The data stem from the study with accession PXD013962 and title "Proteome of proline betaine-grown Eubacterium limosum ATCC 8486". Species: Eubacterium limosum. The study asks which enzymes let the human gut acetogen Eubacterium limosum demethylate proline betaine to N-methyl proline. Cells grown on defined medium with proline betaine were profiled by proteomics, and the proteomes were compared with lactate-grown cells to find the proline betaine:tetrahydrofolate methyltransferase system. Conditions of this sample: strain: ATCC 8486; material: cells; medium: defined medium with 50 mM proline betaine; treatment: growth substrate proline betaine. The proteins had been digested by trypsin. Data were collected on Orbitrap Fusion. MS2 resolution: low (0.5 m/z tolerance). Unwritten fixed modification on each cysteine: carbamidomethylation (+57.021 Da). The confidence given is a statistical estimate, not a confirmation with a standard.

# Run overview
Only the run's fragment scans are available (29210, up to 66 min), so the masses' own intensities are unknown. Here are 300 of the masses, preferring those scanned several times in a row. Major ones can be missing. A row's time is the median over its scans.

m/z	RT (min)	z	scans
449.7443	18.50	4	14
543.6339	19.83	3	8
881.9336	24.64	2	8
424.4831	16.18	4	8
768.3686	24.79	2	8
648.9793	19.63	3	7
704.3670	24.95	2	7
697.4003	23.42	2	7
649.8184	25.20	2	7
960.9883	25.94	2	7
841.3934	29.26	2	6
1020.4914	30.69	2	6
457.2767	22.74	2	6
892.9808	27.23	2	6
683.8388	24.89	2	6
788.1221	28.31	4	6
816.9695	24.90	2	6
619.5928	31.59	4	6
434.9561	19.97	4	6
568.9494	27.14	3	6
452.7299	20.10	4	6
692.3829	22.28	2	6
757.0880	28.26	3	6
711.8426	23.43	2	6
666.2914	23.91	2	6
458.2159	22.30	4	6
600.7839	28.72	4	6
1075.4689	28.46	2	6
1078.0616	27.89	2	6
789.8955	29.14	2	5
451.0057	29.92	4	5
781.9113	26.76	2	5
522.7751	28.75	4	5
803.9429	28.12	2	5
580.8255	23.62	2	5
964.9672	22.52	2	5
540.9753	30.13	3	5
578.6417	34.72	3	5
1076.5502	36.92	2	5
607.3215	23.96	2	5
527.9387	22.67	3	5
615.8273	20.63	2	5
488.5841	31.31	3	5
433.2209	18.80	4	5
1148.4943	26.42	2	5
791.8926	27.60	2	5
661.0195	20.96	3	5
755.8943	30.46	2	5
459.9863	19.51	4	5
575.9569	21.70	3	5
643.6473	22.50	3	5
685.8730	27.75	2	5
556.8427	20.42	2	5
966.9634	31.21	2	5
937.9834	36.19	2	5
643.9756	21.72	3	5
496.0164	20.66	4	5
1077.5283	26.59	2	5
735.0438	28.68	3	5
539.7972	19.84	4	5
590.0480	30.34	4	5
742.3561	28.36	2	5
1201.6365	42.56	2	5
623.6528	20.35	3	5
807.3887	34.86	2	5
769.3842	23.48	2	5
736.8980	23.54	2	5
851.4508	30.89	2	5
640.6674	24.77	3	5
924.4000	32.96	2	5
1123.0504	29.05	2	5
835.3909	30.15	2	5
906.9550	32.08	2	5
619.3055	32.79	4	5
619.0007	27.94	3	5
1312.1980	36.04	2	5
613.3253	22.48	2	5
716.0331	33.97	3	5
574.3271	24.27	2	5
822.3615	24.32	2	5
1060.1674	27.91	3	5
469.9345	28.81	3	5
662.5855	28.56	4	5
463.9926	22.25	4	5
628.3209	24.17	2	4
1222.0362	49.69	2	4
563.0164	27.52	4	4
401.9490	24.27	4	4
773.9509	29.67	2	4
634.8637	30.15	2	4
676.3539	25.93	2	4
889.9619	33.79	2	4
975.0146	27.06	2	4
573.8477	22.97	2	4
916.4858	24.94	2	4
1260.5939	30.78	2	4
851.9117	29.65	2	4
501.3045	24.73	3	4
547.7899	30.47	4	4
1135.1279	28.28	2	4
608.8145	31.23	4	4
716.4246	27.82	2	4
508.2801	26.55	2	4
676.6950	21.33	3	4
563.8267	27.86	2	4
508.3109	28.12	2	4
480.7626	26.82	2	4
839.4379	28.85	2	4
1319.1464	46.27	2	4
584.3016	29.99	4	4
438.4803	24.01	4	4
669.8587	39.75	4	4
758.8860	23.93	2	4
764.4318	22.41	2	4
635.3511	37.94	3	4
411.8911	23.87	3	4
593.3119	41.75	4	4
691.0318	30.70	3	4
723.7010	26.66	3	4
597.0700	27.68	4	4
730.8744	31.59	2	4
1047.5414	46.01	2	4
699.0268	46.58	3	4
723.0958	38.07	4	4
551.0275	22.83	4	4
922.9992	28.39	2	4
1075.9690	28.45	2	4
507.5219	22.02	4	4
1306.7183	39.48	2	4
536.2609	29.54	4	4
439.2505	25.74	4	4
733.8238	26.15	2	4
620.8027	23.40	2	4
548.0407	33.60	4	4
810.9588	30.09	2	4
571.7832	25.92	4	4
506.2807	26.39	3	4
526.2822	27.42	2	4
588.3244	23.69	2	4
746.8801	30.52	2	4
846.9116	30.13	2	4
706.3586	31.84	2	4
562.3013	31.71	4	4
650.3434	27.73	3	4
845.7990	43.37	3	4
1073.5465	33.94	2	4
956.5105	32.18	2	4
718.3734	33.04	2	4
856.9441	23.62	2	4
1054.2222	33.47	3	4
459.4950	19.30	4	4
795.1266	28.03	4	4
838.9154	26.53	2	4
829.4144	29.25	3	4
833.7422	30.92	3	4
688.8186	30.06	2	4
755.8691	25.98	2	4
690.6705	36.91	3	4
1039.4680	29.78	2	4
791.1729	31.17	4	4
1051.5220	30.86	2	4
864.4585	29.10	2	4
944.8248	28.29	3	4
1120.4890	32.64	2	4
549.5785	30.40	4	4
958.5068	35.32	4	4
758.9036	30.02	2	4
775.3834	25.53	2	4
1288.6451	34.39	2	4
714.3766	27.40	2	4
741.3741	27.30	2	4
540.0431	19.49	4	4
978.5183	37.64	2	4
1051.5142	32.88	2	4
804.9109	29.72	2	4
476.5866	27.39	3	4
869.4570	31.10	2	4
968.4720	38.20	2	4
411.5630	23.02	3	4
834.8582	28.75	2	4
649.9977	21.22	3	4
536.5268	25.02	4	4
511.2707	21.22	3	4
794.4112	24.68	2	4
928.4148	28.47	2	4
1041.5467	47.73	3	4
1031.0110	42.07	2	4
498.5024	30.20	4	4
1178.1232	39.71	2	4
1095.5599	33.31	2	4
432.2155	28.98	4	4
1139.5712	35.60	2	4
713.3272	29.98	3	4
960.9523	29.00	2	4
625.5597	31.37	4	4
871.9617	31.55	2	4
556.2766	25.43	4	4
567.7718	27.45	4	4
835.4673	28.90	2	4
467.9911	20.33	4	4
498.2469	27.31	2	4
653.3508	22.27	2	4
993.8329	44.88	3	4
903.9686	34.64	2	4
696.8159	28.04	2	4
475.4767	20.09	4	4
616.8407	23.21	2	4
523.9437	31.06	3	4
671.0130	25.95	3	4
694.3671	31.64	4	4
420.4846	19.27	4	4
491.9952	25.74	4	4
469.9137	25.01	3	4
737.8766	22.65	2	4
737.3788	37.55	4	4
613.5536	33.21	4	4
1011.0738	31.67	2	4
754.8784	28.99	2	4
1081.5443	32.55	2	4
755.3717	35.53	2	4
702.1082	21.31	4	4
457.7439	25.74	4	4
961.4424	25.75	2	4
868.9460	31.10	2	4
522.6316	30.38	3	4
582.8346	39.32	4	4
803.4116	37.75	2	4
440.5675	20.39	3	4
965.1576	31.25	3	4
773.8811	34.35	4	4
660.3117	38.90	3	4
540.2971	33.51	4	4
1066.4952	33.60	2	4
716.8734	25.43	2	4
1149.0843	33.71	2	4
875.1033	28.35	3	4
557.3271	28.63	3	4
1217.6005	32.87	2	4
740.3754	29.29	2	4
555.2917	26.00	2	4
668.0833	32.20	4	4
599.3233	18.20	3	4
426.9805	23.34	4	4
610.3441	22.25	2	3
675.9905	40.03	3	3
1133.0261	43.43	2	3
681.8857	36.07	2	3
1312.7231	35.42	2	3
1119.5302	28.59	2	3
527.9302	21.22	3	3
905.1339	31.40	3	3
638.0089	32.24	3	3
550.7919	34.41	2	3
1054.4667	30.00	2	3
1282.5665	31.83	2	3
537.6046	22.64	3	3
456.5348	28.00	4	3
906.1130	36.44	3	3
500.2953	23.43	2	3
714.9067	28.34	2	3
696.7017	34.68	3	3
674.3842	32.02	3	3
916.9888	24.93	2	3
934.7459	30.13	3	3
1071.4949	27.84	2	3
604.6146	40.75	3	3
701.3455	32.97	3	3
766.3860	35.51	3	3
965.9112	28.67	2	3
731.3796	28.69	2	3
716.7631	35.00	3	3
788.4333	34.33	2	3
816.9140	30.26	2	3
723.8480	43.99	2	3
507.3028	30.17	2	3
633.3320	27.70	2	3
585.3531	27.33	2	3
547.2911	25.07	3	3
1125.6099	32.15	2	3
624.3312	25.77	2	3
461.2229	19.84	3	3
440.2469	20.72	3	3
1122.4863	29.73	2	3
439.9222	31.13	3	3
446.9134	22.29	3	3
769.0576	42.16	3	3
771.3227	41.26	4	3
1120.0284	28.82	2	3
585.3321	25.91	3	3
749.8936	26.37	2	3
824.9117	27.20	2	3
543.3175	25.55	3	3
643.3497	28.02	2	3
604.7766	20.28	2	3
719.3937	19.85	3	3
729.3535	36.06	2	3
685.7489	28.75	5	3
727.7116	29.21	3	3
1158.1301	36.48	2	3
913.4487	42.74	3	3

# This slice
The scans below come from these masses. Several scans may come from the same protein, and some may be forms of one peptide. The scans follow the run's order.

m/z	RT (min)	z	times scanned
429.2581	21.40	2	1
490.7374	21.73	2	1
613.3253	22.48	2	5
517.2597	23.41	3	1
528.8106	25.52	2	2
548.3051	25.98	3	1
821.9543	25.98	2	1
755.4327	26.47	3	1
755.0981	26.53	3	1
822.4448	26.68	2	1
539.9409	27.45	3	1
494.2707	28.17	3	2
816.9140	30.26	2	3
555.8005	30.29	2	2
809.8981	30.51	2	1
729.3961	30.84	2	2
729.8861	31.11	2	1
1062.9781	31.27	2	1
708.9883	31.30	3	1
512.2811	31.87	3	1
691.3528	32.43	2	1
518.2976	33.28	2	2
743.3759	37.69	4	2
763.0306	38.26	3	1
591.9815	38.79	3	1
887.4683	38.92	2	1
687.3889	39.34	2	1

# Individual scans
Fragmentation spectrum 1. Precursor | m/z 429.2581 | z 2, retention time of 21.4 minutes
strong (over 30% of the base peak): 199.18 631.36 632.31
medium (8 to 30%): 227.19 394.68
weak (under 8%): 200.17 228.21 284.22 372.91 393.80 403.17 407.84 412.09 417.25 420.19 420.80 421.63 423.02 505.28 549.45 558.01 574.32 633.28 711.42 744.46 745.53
Match: LLGGELQK (99%)
Source protein: Signal recognition particle protein (ffh, A0AAC9W485)
Fragment annotation:
y5 574.32
y6 631.36
y7 744.46
y7²⁺ 372.91
b2 227.19
b3 284.22
b7 711.42
a2 199.18
precursor-H2O²⁺ 420.19
y6+i 632.31
y7+i 745.53

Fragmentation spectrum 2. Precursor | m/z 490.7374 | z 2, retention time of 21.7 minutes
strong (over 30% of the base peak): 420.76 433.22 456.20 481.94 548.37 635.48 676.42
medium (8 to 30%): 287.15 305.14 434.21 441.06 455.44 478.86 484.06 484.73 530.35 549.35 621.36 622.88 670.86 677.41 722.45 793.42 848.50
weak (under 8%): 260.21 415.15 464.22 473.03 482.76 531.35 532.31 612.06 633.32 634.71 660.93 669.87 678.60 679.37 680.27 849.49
Match: FVTTVQGDN (99%)
Source protein: ABC transporter substrate-binding protein (B2M23_08740, A0AAC9W369)
Fragment annotation:
y3 305.14
y4 433.22
y6 633.32
b5 548.37
b6 676.42
b8 848.50
y3-H2O 287.15
y4-H2O 415.15
b5-H2O 530.35
precursor-H2O²⁺ 481.94
y4+i 434.21
b5+i 549.35
b6+i 677.41
b8+i 849.49

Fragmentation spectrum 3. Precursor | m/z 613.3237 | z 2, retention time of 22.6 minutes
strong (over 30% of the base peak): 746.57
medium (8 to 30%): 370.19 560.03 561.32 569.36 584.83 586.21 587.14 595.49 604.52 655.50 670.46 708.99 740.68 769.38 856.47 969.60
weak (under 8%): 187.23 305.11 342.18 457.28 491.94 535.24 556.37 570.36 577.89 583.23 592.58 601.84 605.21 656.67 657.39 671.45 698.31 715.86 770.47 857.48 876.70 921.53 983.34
Match: GGAALSVTYTTGK (99%)
Source protein: Signal recognition particle protein (ffh, A0AAC9W485)
Fragment annotation:
y3 305.11
y5 569.36
y6 670.46
y7 769.38
y8 856.47
y9 969.60
y12²⁺ 584.83
b5 370.19
b6 457.28
b7 556.37
b8 657.39
b10 921.53
y2-NH3 187.23
a5 342.18
precursor-H2O²⁺ 604.52
y5+i 570.36
y6+i 671.45
y7+i 770.47
y8+i 857.48

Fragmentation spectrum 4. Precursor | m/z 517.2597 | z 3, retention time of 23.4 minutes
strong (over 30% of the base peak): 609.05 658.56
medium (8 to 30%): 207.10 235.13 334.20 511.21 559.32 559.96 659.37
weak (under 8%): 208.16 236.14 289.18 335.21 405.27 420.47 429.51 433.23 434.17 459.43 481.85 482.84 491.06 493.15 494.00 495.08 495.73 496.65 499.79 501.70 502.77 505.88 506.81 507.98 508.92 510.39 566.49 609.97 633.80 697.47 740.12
Match: AYVVPYTETVHDR (99%)
Source protein: TIGR03960 family B12-binding radical SAM protein (PTZ04_08390, A0ABT5UPC8)
Fragment annotation:
y9²⁺ 559.32
y10²⁺ 609.05
y11²⁺ 658.56
b2 235.13
b3 334.20
b4 433.23
y8-H2O²⁺ 501.70
a2 207.10
b4+i 434.17

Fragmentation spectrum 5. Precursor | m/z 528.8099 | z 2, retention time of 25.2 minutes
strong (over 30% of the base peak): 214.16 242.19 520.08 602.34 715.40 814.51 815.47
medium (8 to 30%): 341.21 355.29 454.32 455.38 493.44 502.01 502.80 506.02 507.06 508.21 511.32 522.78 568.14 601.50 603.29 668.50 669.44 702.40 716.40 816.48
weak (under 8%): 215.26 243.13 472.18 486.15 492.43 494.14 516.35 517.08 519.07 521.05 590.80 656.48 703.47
Match: unidentified

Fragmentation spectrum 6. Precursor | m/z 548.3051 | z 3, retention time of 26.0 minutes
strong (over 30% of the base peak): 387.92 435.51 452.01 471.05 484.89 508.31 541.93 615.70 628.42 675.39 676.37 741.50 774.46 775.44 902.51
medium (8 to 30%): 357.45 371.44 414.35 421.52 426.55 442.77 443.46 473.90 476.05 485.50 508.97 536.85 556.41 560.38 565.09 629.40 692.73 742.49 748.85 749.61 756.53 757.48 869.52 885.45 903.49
Match: GKDITIIQVDNGELK (99%)
Source protein: ABC transporter substrate-binding protein (B2M23_08740, A0AAC9W369)
Fragment annotation:
y5 560.38
y6 675.39
y7 774.46
y7²⁺ 387.92
y8 902.51
y8²⁺ 452.01
y9²⁺ 508.31
y10²⁺ 565.09
y11²⁺ 615.70
b4 414.35
b6 628.42
b7 741.50
b7²⁺ 371.44
b8 869.52
b8²⁺ 435.51
b9²⁺ 484.89
b13²⁺ 692.73
b14²⁺ 748.85
y8-NH3 885.45
b8-H2O²⁺ 426.55
b9-H2O²⁺ 476.05
b6+i 629.40
y6+i 676.37
b7+i 742.49
y7+i 775.44
y8+i 903.49

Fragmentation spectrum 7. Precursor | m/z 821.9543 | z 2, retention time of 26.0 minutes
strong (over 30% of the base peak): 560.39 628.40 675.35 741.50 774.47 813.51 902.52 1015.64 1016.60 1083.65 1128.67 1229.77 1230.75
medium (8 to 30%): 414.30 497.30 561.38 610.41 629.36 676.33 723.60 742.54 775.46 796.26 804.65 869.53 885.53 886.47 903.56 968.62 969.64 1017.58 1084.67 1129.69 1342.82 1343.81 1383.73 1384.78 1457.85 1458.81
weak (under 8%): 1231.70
Same neutral mass as scan 6, in a different charge state and at about the same time. The peaks in common include scan 6's b4, b6, b7, b8, y5, y6, y7 and y8.
Match: GKDITIIQVDNGELK (99%)
Source protein: ABC transporter substrate-binding protein (B2M23_08740, A0AAC9W369)
Fragment annotation:
y5 560.39
y6 675.35
y7 774.47
y8 902.52
y9 1015.64
y10 1128.67
y11 1229.77
y12 1342.82
y13 1457.85
b4 414.30
b6 628.40
b7 741.50
b8 869.53
b9 968.62
b10 1083.65
b13 1383.73
y8-NH3 885.53
b5-H2O 497.30
b6-H2O 610.41
y5+i 561.38
b6+i 629.36
y6+i 676.33
b7+i 742.54
y7+i 775.46
y8-NH3+i 886.47
y8+i 903.56
b9+i 969.64
y9+i 1016.60
b10+i 1084.67
y10+i 1129.69
y11+i 1230.75
y12+i 1343.81
b13+i 1384.78
y13+i 1458.81

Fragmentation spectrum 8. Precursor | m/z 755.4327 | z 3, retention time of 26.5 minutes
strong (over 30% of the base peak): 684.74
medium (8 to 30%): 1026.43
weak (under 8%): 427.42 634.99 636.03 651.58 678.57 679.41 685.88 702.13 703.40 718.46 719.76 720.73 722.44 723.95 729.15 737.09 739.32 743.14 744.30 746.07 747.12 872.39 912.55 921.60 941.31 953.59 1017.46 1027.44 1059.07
Match: VLPLVTKPITYQGNEVGAVHK selected as M+1 (85%)
Source protein: TIGR03960 family B12-binding radical SAM protein (PTZ04_08390, A0ABT5UPC8)
Fragment annotation:
y19²⁺ 1026.43
y19³⁺ 684.74

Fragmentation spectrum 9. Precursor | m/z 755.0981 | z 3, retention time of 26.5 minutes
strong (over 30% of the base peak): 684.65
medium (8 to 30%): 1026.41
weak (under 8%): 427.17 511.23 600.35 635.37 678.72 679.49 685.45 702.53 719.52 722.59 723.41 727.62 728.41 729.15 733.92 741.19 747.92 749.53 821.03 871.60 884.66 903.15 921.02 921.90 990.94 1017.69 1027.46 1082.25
Match: VLPLVTKPITYQGNEVGAVHK (90%)
Source protein: TIGR03960 family B12-binding radical SAM protein (PTZ04_08390, A0ABT5UPC8)
Fragment annotation:
y5 511.23
y16²⁺ 871.60
y17²⁺ 921.02
y19²⁺ 1026.41
y19³⁺ 684.65

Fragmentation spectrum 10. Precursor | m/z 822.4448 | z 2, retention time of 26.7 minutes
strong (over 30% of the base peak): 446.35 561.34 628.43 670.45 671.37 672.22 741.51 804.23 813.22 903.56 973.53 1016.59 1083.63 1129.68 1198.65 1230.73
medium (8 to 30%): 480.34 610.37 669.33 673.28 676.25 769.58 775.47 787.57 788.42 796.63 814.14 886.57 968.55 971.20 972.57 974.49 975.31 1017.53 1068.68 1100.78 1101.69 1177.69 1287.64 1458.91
Compared with scan 7, the neutral mass is about 0.98 Da heavier. Recurring here: that scan's b6, b7, b9 and b10.
Match: GKDITIIQVDN[Deamidated]GELK (99%)
Source protein: ABC transporter substrate-binding protein (B2M23_08740, A0AAC9W369)
Fragment annotation:
y4 446.35
y5 561.34
y6 676.25
y7 775.47
y8 903.56
y9 1016.59
y10 1129.68
y11 1230.73
y13 1458.91
b6 628.43
b7 741.51
b9 968.55
b10 1083.63
b11 1198.65
b6-H2O 610.37
precursor-H2O²⁺ 813.22
y9+i 1017.53

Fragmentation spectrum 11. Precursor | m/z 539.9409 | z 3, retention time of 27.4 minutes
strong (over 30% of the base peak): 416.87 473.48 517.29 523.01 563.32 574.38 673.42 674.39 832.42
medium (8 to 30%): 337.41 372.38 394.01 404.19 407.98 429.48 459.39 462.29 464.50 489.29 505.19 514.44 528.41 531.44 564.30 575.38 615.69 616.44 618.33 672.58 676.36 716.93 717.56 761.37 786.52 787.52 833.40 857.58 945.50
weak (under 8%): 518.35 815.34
Match: NAGSTDSQAIVDALQK (90%)
Source protein: ABC transporter substrate-binding protein (B2M23_08740, A0AAC9W369)
Fragment annotation:
y4 459.39
y5 574.38
y6 673.42
y6²⁺ 337.41
y7 786.52
y7²⁺ 394.01
y8 857.58
y8²⁺ 429.48
y14²⁺ 716.93
b8 761.37
b9 832.42
b9²⁺ 416.87
b10 945.50
b10²⁺ 473.48
b11²⁺ 523.01
b14²⁺ 672.58
b8-H2O²⁺ 372.38
b9-NH3 815.34
b10-H2O²⁺ 464.50
y5+i 575.38
y6+i 674.39
y7+i 787.52
b9+i 833.40

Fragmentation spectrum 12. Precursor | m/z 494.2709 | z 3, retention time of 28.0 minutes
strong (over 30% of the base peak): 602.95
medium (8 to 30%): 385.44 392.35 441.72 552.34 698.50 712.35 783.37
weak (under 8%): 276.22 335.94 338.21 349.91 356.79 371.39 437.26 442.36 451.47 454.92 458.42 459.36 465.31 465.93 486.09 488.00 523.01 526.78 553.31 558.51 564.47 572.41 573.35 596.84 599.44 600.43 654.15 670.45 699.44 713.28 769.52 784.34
Match: FKPLLVACDVYR (99%)
Source protein: Signal recognition particle protein (ffh, A0AAC9W485)
Fragment annotation:
y2 338.21
y3 437.26
y4 552.34
y5 712.35
y6 783.37
y6²⁺ 392.35
y7²⁺ 441.72
y10²⁺ 602.95
b2 276.22
b5 599.44
b6 698.50
b6²⁺ 349.91
b7 769.52
b7²⁺ 385.44
b8²⁺ 465.31
b9²⁺ 523.01
b10²⁺ 572.41
y4+i 553.31
b5+i 600.43
b6+i 699.44
y5+i 713.28
y6+i 784.34

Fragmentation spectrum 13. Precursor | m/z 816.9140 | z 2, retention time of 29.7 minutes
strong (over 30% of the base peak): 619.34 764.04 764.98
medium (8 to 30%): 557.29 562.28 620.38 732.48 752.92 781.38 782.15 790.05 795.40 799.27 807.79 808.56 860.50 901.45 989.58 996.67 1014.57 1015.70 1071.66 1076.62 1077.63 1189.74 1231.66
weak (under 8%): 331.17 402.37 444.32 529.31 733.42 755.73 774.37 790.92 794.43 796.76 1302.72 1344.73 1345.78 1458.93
Match: VCALLSEQIGCLNR (99%)
Source protein: HTH gntR-type domain-containing protein (B2M23_13110, A0AAC9W3L5)
Fragment annotation:
y3 402.37
y4 562.28
y5 619.34
y6 732.48
y7 860.50
y8 989.58
y9 1076.62
y10 1189.74
y11 1302.72
b3 331.17
b4 444.32
b5 557.29
b8 901.45
b9 1014.57
b10 1071.66
b11 1231.66
b12 1344.73
b13 1458.93
b9-H2O 996.67
a5 529.31
precursor-H2O²⁺ 807.79
y5+i 620.38
y6+i 733.42
b9+i 1015.70
y9+i 1077.63

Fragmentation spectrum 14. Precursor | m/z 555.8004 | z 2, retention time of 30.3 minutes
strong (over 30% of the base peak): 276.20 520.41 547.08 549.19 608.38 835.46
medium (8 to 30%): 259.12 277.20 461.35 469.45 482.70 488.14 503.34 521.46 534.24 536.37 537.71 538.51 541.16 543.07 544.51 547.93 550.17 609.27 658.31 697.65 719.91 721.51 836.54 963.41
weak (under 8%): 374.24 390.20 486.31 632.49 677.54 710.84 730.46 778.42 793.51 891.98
Match: FQNIFSNLK (99%)
Source protein: Signal recognition particle protein (ffh, A0AAC9W485)
Fragment annotation:
y3 374.24
y4 461.35
y5 608.38
y6 721.51
y7 835.46
b2 276.20
b3 390.20
b4 503.34
b2-NH3 259.12
b4-NH3 486.31
b5-H2O 632.49
precursor-H2O²⁺ 547.08
y5+i 609.27
y7+i 836.54

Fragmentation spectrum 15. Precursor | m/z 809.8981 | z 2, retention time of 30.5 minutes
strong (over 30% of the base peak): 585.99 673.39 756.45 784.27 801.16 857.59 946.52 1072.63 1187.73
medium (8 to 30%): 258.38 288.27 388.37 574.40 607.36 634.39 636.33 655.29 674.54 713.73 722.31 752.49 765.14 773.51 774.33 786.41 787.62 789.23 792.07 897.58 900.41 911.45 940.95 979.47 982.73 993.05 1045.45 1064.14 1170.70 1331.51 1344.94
Against scan 11, this peptide measures about 0.98 Da heavier. Recurring here: that scan's y5, y6, y7 and y8.
Match: N[Deamidated]AGSTDSQAIVDALQK (95%)
Source protein: ABC transporter substrate-binding protein (B2M23_08740, A0AAC9W369)
Fragment annotation:
y3 388.37
y5 574.40
y6 673.39
y7 786.41
y8 857.59
y10 1072.63
y11 1187.73
y15²⁺ 752.49
b7 634.39
b10 946.52
b11 1045.45
y11-NH3 1170.70
precursor-H2O²⁺ 801.16
y6+i 674.54

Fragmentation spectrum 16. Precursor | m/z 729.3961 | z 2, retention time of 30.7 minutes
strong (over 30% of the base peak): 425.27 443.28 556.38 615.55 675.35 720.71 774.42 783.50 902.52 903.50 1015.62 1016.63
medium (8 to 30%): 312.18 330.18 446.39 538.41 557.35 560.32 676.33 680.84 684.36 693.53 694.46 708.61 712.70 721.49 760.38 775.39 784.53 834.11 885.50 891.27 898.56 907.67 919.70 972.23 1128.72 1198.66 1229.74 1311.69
Compared with scan 6, the neutral mass is about 185.12 Da lighter. The peaks in common include scan 6's y5, y6, y7, y8 and y11²⁺. Shifted by that mass: that scan's b6 to 443.28 (b4 here), b7 to 556.38 (b5 here), b8 to 684.36 (b6 here).
Match: DITIIQVDNGELK (99%)
Source protein: ABC transporter substrate-binding protein (B2M23_08740, A0AAC9W369)
Fragment annotation:
y4 446.39
y5 560.32
y6 675.35
y7 774.42
y8 902.52
y9 1015.62
y10 1128.72
y11 1229.74
y11²⁺ 615.55
b3 330.18
b4 443.28
b5 556.38
b6 684.36
b7 783.50
b8 898.56
b11 1198.66
b12 1311.69
y8-NH3 885.50
b3-H2O 312.18
b4-H2O 425.27
b5-H2O 538.41
precursor-H2O²⁺ 720.71
b5+i 557.35
y6+i 676.33
y7+i 775.39
b7+i 784.53
y8+i 903.50
y9+i 1016.63

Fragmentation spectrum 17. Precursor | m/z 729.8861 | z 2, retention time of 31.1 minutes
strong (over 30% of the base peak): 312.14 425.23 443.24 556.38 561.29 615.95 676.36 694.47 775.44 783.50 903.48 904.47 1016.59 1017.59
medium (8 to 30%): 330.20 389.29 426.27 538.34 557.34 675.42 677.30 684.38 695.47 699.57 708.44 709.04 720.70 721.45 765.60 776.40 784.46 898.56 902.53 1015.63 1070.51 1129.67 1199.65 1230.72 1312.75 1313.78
Against scan 16, the neutral mass is about 0.98 Da heavier. Recurring here: that scan's b3, b4, b5, b6, b7, b8 and y11²⁺.
Match: DITIIQVDN[Deamidated]GELK (95%)
Source protein: ABC transporter substrate-binding protein (B2M23_08740, A0AAC9W369)
Fragment annotation:
y3 389.29
y5 561.29
y6 676.36
y7 775.44
y8 903.48
y9 1016.59
y10 1129.67
y11 1230.72
y11²⁺ 615.95
b3 330.20
b4 443.24
b5 556.38
b6 684.38
b7 783.50
b8 898.56
b10 1070.51
b11 1199.65
b12 1312.75
b3-H2O 312.14
b4-H2O 425.23
b5-H2O 538.34
b4-H2O+i 426.27
b5+i 557.34
y6+i 677.30
y7+i 776.40
b7+i 784.46
y8+i 904.47
y9+i 1017.59
b12+i 1313.78

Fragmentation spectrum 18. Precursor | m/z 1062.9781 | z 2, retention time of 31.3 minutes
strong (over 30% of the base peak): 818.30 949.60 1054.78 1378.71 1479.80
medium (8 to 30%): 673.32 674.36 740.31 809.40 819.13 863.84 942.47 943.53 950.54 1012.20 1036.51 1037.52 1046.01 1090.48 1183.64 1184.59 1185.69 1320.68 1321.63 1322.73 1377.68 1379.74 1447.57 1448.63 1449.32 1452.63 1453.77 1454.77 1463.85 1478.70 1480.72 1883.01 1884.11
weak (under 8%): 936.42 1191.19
Match: IDFDGVTGHFTFDEEGNPK (90%)
Source protein: ABC transporter substrate-binding protein (B2M23_08740, A0AAC9W369)
Fragment annotation:
y6 673.32
y9 1036.51
y10 1183.64
y11 1320.68
y12 1377.68
y13 1478.70
y15²⁺ 818.30
b9 942.47
b13 1452.63
b9+i 943.53

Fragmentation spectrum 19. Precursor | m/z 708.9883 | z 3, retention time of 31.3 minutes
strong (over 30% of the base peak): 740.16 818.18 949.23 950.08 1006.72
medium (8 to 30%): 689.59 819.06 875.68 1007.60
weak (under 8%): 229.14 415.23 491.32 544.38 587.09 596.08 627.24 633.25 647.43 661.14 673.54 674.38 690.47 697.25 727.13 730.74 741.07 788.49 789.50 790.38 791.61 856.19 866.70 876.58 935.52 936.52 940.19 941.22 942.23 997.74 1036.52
Same neutral mass as scan 18, at another charge and at about the same time. The peaks in common include that scan's y6, y9 and y15²⁺.
Match: IDFDGVTGHFTFDEEGNPK (99%)
Source protein: ABC transporter substrate-binding protein (B2M23_08740, A0AAC9W369)
Fragment annotation:
y4 415.23
y5 544.38
y6 673.54
y7 788.49
y8 935.52
y9 1036.52
y12²⁺ 689.59
y13²⁺ 740.16
y14²⁺ 789.50
y15²⁺ 818.18
y17²⁺ 949.23
y18²⁺ 1006.72
b2 229.14
b4 491.32
b6 647.43
b11²⁺ 596.08
b13²⁺ 727.13
b15²⁺ 856.19
y16²⁺ or b16-H2O²⁺ 875.68
y8+i 936.52

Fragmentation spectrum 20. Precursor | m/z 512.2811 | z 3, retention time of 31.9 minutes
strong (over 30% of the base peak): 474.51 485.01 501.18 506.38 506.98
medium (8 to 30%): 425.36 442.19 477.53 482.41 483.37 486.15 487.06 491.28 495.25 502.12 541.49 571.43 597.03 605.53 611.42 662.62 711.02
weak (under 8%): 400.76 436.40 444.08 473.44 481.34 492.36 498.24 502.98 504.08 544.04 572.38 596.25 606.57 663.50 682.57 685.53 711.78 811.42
Match: NPNQLPFIWHIR (99%)
Source protein: HTH gntR-type domain-containing protein (B2M23_13110, A0AAC9W3L5)
Fragment annotation:
y3 425.36
y4 611.42
y7²⁺ 485.01
y8²⁺ 541.49
y9²⁺ 605.53
y10²⁺ 662.62
y10³⁺ 442.19
y11²⁺ 711.02
y11³⁺ 474.51
b7 811.42
precursor-H2O³⁺ 506.38

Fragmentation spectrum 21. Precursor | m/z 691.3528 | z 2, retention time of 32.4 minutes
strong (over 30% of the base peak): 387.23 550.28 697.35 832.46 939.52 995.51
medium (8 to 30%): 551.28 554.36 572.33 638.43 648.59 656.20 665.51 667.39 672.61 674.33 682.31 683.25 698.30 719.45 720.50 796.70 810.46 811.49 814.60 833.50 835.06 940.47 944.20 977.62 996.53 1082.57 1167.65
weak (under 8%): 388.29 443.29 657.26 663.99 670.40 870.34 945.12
Match: LTDIELFYPDR (99%)
Source protein: Signal recognition particle protein (ffh, A0AAC9W485)
Fragment annotation:
y3 387.23
y4 550.28
y5 697.35
y6 810.46
y7 939.52
y9 1167.65
b4 443.29
b5 572.33
b7 832.46
b8 995.51
b5-H2O 554.36
b6-H2O 667.39
b8-H2O 977.62
precursor-H2O²⁺ 682.31
y3+i 388.29
y4+i 551.28
y5+i 698.30
y6+i 811.49
b7+i 833.50
y7+i 940.47
b8+i 996.53

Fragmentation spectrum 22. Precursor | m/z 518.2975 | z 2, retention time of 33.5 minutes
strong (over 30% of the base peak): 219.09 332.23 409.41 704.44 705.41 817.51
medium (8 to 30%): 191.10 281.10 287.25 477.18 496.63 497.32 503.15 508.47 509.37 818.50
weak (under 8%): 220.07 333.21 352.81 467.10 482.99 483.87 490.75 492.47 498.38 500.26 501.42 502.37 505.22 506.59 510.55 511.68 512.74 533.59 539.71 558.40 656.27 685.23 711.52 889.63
Match: AFLPEIFAK (99%)
Source protein: HTH gntR-type domain-containing protein (B2M23_13110, A0AAC9W3L5)
Fragment annotation:
y6 704.44
y6²⁺ 352.81
y7 817.51
y7²⁺ 409.41
y8²⁺ 482.99
b2 219.09
b3 332.23
b5 558.40
b7 818.50
b8 889.63
a2 191.10
precursor-H2O²⁺ 509.37
y6+i 705.41

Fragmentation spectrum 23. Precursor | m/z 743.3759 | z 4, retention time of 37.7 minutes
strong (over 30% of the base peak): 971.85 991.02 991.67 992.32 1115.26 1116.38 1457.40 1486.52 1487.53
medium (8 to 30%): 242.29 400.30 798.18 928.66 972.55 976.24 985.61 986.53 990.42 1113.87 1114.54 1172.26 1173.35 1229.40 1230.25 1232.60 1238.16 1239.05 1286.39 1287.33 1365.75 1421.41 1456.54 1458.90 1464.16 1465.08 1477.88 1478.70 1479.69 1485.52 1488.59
Match: unassigned

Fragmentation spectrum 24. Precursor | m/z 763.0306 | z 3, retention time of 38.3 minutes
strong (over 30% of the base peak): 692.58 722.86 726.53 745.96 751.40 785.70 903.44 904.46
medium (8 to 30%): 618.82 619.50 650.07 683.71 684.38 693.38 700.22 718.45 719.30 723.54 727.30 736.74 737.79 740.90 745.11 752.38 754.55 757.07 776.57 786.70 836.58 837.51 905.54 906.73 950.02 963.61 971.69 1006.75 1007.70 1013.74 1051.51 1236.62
Match: PFTPFQWFGQNTGDQFIEK (90%)
Source protein: TIGR03960 family B12-binding radical SAM protein (PTZ04_08390, A0ABT5UPC8)
Fragment annotation:
y7 836.58
y12²⁺ 692.58
y13²⁺ 785.70
y16²⁺ 971.69
b6 718.45
b12²⁺ 726.53
b16²⁺ 950.02
b17²⁺ 1006.75
y13-H2O²⁺ 776.57
b13-H2O²⁺ 745.96
y11²⁺ or b10²⁺ 618.82
y9 or b8 1051.51
y11 or b10 1236.62
precursor-H2O³⁺ 757.07
y7+i 837.51

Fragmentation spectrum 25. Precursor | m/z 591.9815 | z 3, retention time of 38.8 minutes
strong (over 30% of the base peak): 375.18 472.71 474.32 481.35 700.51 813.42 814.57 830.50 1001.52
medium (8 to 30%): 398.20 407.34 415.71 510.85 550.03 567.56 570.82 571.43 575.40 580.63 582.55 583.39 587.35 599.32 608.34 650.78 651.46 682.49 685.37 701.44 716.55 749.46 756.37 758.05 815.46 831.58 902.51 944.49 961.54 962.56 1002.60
Match: LQIDETLMNELVDLK (99%)
Source protein: Signal recognition particle protein (ffh, A0AAC9W485)
Fragment annotation:
y3 375.18
y4 474.32
y5 587.35
y6 716.55
y7 830.50
y7²⁺ 415.71
y8 961.54
y8²⁺ 481.35
b5 599.32
b7 813.42
b8 944.49
b8²⁺ 472.71
b11²⁺ 650.78
b12²⁺ 700.51
b7-H2O²⁺ 398.20
b13²⁺ or y13-H2O²⁺ 758.05
y7+i 831.58
y8+i 962.56

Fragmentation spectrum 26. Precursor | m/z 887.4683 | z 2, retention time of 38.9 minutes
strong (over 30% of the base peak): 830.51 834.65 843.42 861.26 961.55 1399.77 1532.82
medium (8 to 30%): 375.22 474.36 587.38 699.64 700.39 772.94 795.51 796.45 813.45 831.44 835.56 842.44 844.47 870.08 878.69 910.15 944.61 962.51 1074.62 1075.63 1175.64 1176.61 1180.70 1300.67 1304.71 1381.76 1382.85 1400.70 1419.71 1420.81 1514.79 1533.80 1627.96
The same neutral mass as scan 25, in a different charge state and at about the same time. The peaks in common include that scan's b7, b8, y3, y4, y5, y7 and y8.
Match: LQIDETLMNELVDLK (99%)
Source protein: Signal recognition particle protein (ffh, A0AAC9W485)
Fragment annotation:
y3 375.22
y4 474.36
y5 587.38
y7 830.51
y8 961.55
y9 1074.62
y10 1175.64
y11 1304.71
y12 1419.71
y13 1532.82
b6 700.39
b7 813.45
b8 944.61
b11 1300.67
b12 1399.77
b13 1514.79
b14 1627.96
b7-H2O 795.51
b7-NH3 796.45
b12-H2O 1381.76
precursor-H2O²⁺ 878.69
y7+i 831.44
y8+i 962.51
y9+i 1075.63
y10+i 1176.61
b12+i 1400.70
y12+i 1420.81
y13+i 1533.80

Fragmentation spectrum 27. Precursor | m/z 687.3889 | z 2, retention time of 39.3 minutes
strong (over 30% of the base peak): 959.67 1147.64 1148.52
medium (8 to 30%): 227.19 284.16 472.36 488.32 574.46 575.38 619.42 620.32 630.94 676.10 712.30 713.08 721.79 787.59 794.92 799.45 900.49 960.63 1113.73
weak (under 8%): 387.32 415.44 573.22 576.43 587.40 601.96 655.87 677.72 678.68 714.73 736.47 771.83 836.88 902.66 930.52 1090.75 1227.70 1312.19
Match: ILGMGDVLSLIDK (99%)
Source protein: Signal recognition particle protein (ffh, A0AAC9W485)
Fragment annotation:
y4 488.32
y5 575.38
y7 787.59
y8 902.66
y9 959.67
y10 1090.75
y11 1147.64
y11²⁺ 574.46
y12²⁺ 630.94
b2 227.19
b3 284.16
b4 415.44
b5 472.36
b6 587.40
b8 799.45
b12 1227.70
a4 387.32
y5+i 576.43
y9+i 960.63
y11+i 1148.52

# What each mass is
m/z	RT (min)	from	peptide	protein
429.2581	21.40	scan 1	LLGGELQK	ffh
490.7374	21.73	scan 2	FVTTVQGDN	ABC transporter substrate-binding protein (A0AAC9W369)
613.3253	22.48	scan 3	GGAALSVTYTTGK	ffh
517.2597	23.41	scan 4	AYVVPYTETVHDR	TIGR03960 family B12-binding radical SAM protein (A0ABT5UPC8)
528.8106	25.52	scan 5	unassigned	-
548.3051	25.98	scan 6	GKDITIIQVDNGELK	ABC transporter substrate-binding protein (A0AAC9W369)
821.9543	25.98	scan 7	GKDITIIQVDNGELK	ABC transporter substrate-binding protein (A0AAC9W369)
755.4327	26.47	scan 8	VLPLVTKPITYQGNEVGAVHK selected as M+1	TIGR03960 family B12-binding radical SAM protein (A0ABT5UPC8)
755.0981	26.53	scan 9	VLPLVTKPITYQGNEVGAVHK	TIGR03960 family B12-binding radical SAM protein (A0ABT5UPC8)
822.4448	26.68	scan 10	GKDITIIQVDN[Deamidated]GELK	ABC transporter substrate-binding protein (A0AAC9W369)
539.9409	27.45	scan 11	NAGSTDSQAIVDALQK	ABC transporter substrate-binding protein (A0AAC9W369)
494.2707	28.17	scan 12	FKPLLVACDVYR	ffh
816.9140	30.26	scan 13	VCALLSEQIGCLNR	HTH gntR-type domain-containing protein (A0AAC9W3L5)
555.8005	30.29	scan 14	FQNIFSNLK	ffh
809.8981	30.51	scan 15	N[Deamidated]AGSTDSQAIVDALQK	ABC transporter substrate-binding protein (A0AAC9W369)
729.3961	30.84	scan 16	DITIIQVDNGELK	ABC transporter substrate-binding protein (A0AAC9W369)
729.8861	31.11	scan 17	DITIIQVDN[Deamidated]GELK	ABC transporter substrate-binding protein (A0AAC9W369)
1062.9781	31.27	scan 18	IDFDGVTGHFTFDEEGNPK	ABC transporter substrate-binding protein (A0AAC9W369)
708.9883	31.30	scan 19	IDFDGVTGHFTFDEEGNPK	ABC transporter substrate-binding protein (A0AAC9W369)
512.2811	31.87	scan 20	NPNQLPFIWHIR	HTH gntR-type domain-containing protein (A0AAC9W3L5)
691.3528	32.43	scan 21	LTDIELFYPDR	ffh
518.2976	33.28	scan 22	AFLPEIFAK	HTH gntR-type domain-containing protein (A0AAC9W3L5)
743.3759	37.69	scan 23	unassigned	-
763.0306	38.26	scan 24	PFTPFQWFGQNTGDQFIEK	TIGR03960 family B12-binding radical SAM protein (A0ABT5UPC8)
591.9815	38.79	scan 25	LQIDETLMNELVDLK	ffh
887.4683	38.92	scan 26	LQIDETLMNELVDLK	ffh
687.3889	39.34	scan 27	ILGMGDVLSLIDK	ffh

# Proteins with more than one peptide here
- Scans 1, 3, 12, 14, 21, 25, 26 and 27: 7 peptides of Signal recognition particle protein (ffh, A0AAC9W485). These scans cover residues 10-18, 86-93, 131-142, 196-210, 257-269, 280-290 and 295-307 of its 448 residues.
- Scans 2, 6, 7, 10, 11, 15, 16, 17, 18 and 19: 5 peptides of ABC transporter substrate-binding protein (B2M23_08740, A0AAC9W369). These scans cover residues 330-388 of its 388 residues.
- Scans 4, 8, 9 and 24: 3 peptides of TIGR03960 family B12-binding radical SAM protein (PTZ04_08390, A0ABT5UPC8). These scans cover residues 12-32, 250-262 and 462-480 of its 621 residues.
- Scans 13, 20 and 22: 3 peptides of HTH gntR-type domain-containing protein (B2M23_13110, A0AAC9W3L5). These scans cover residues 102-110, 217-230 and 239-250 of its 503 residues.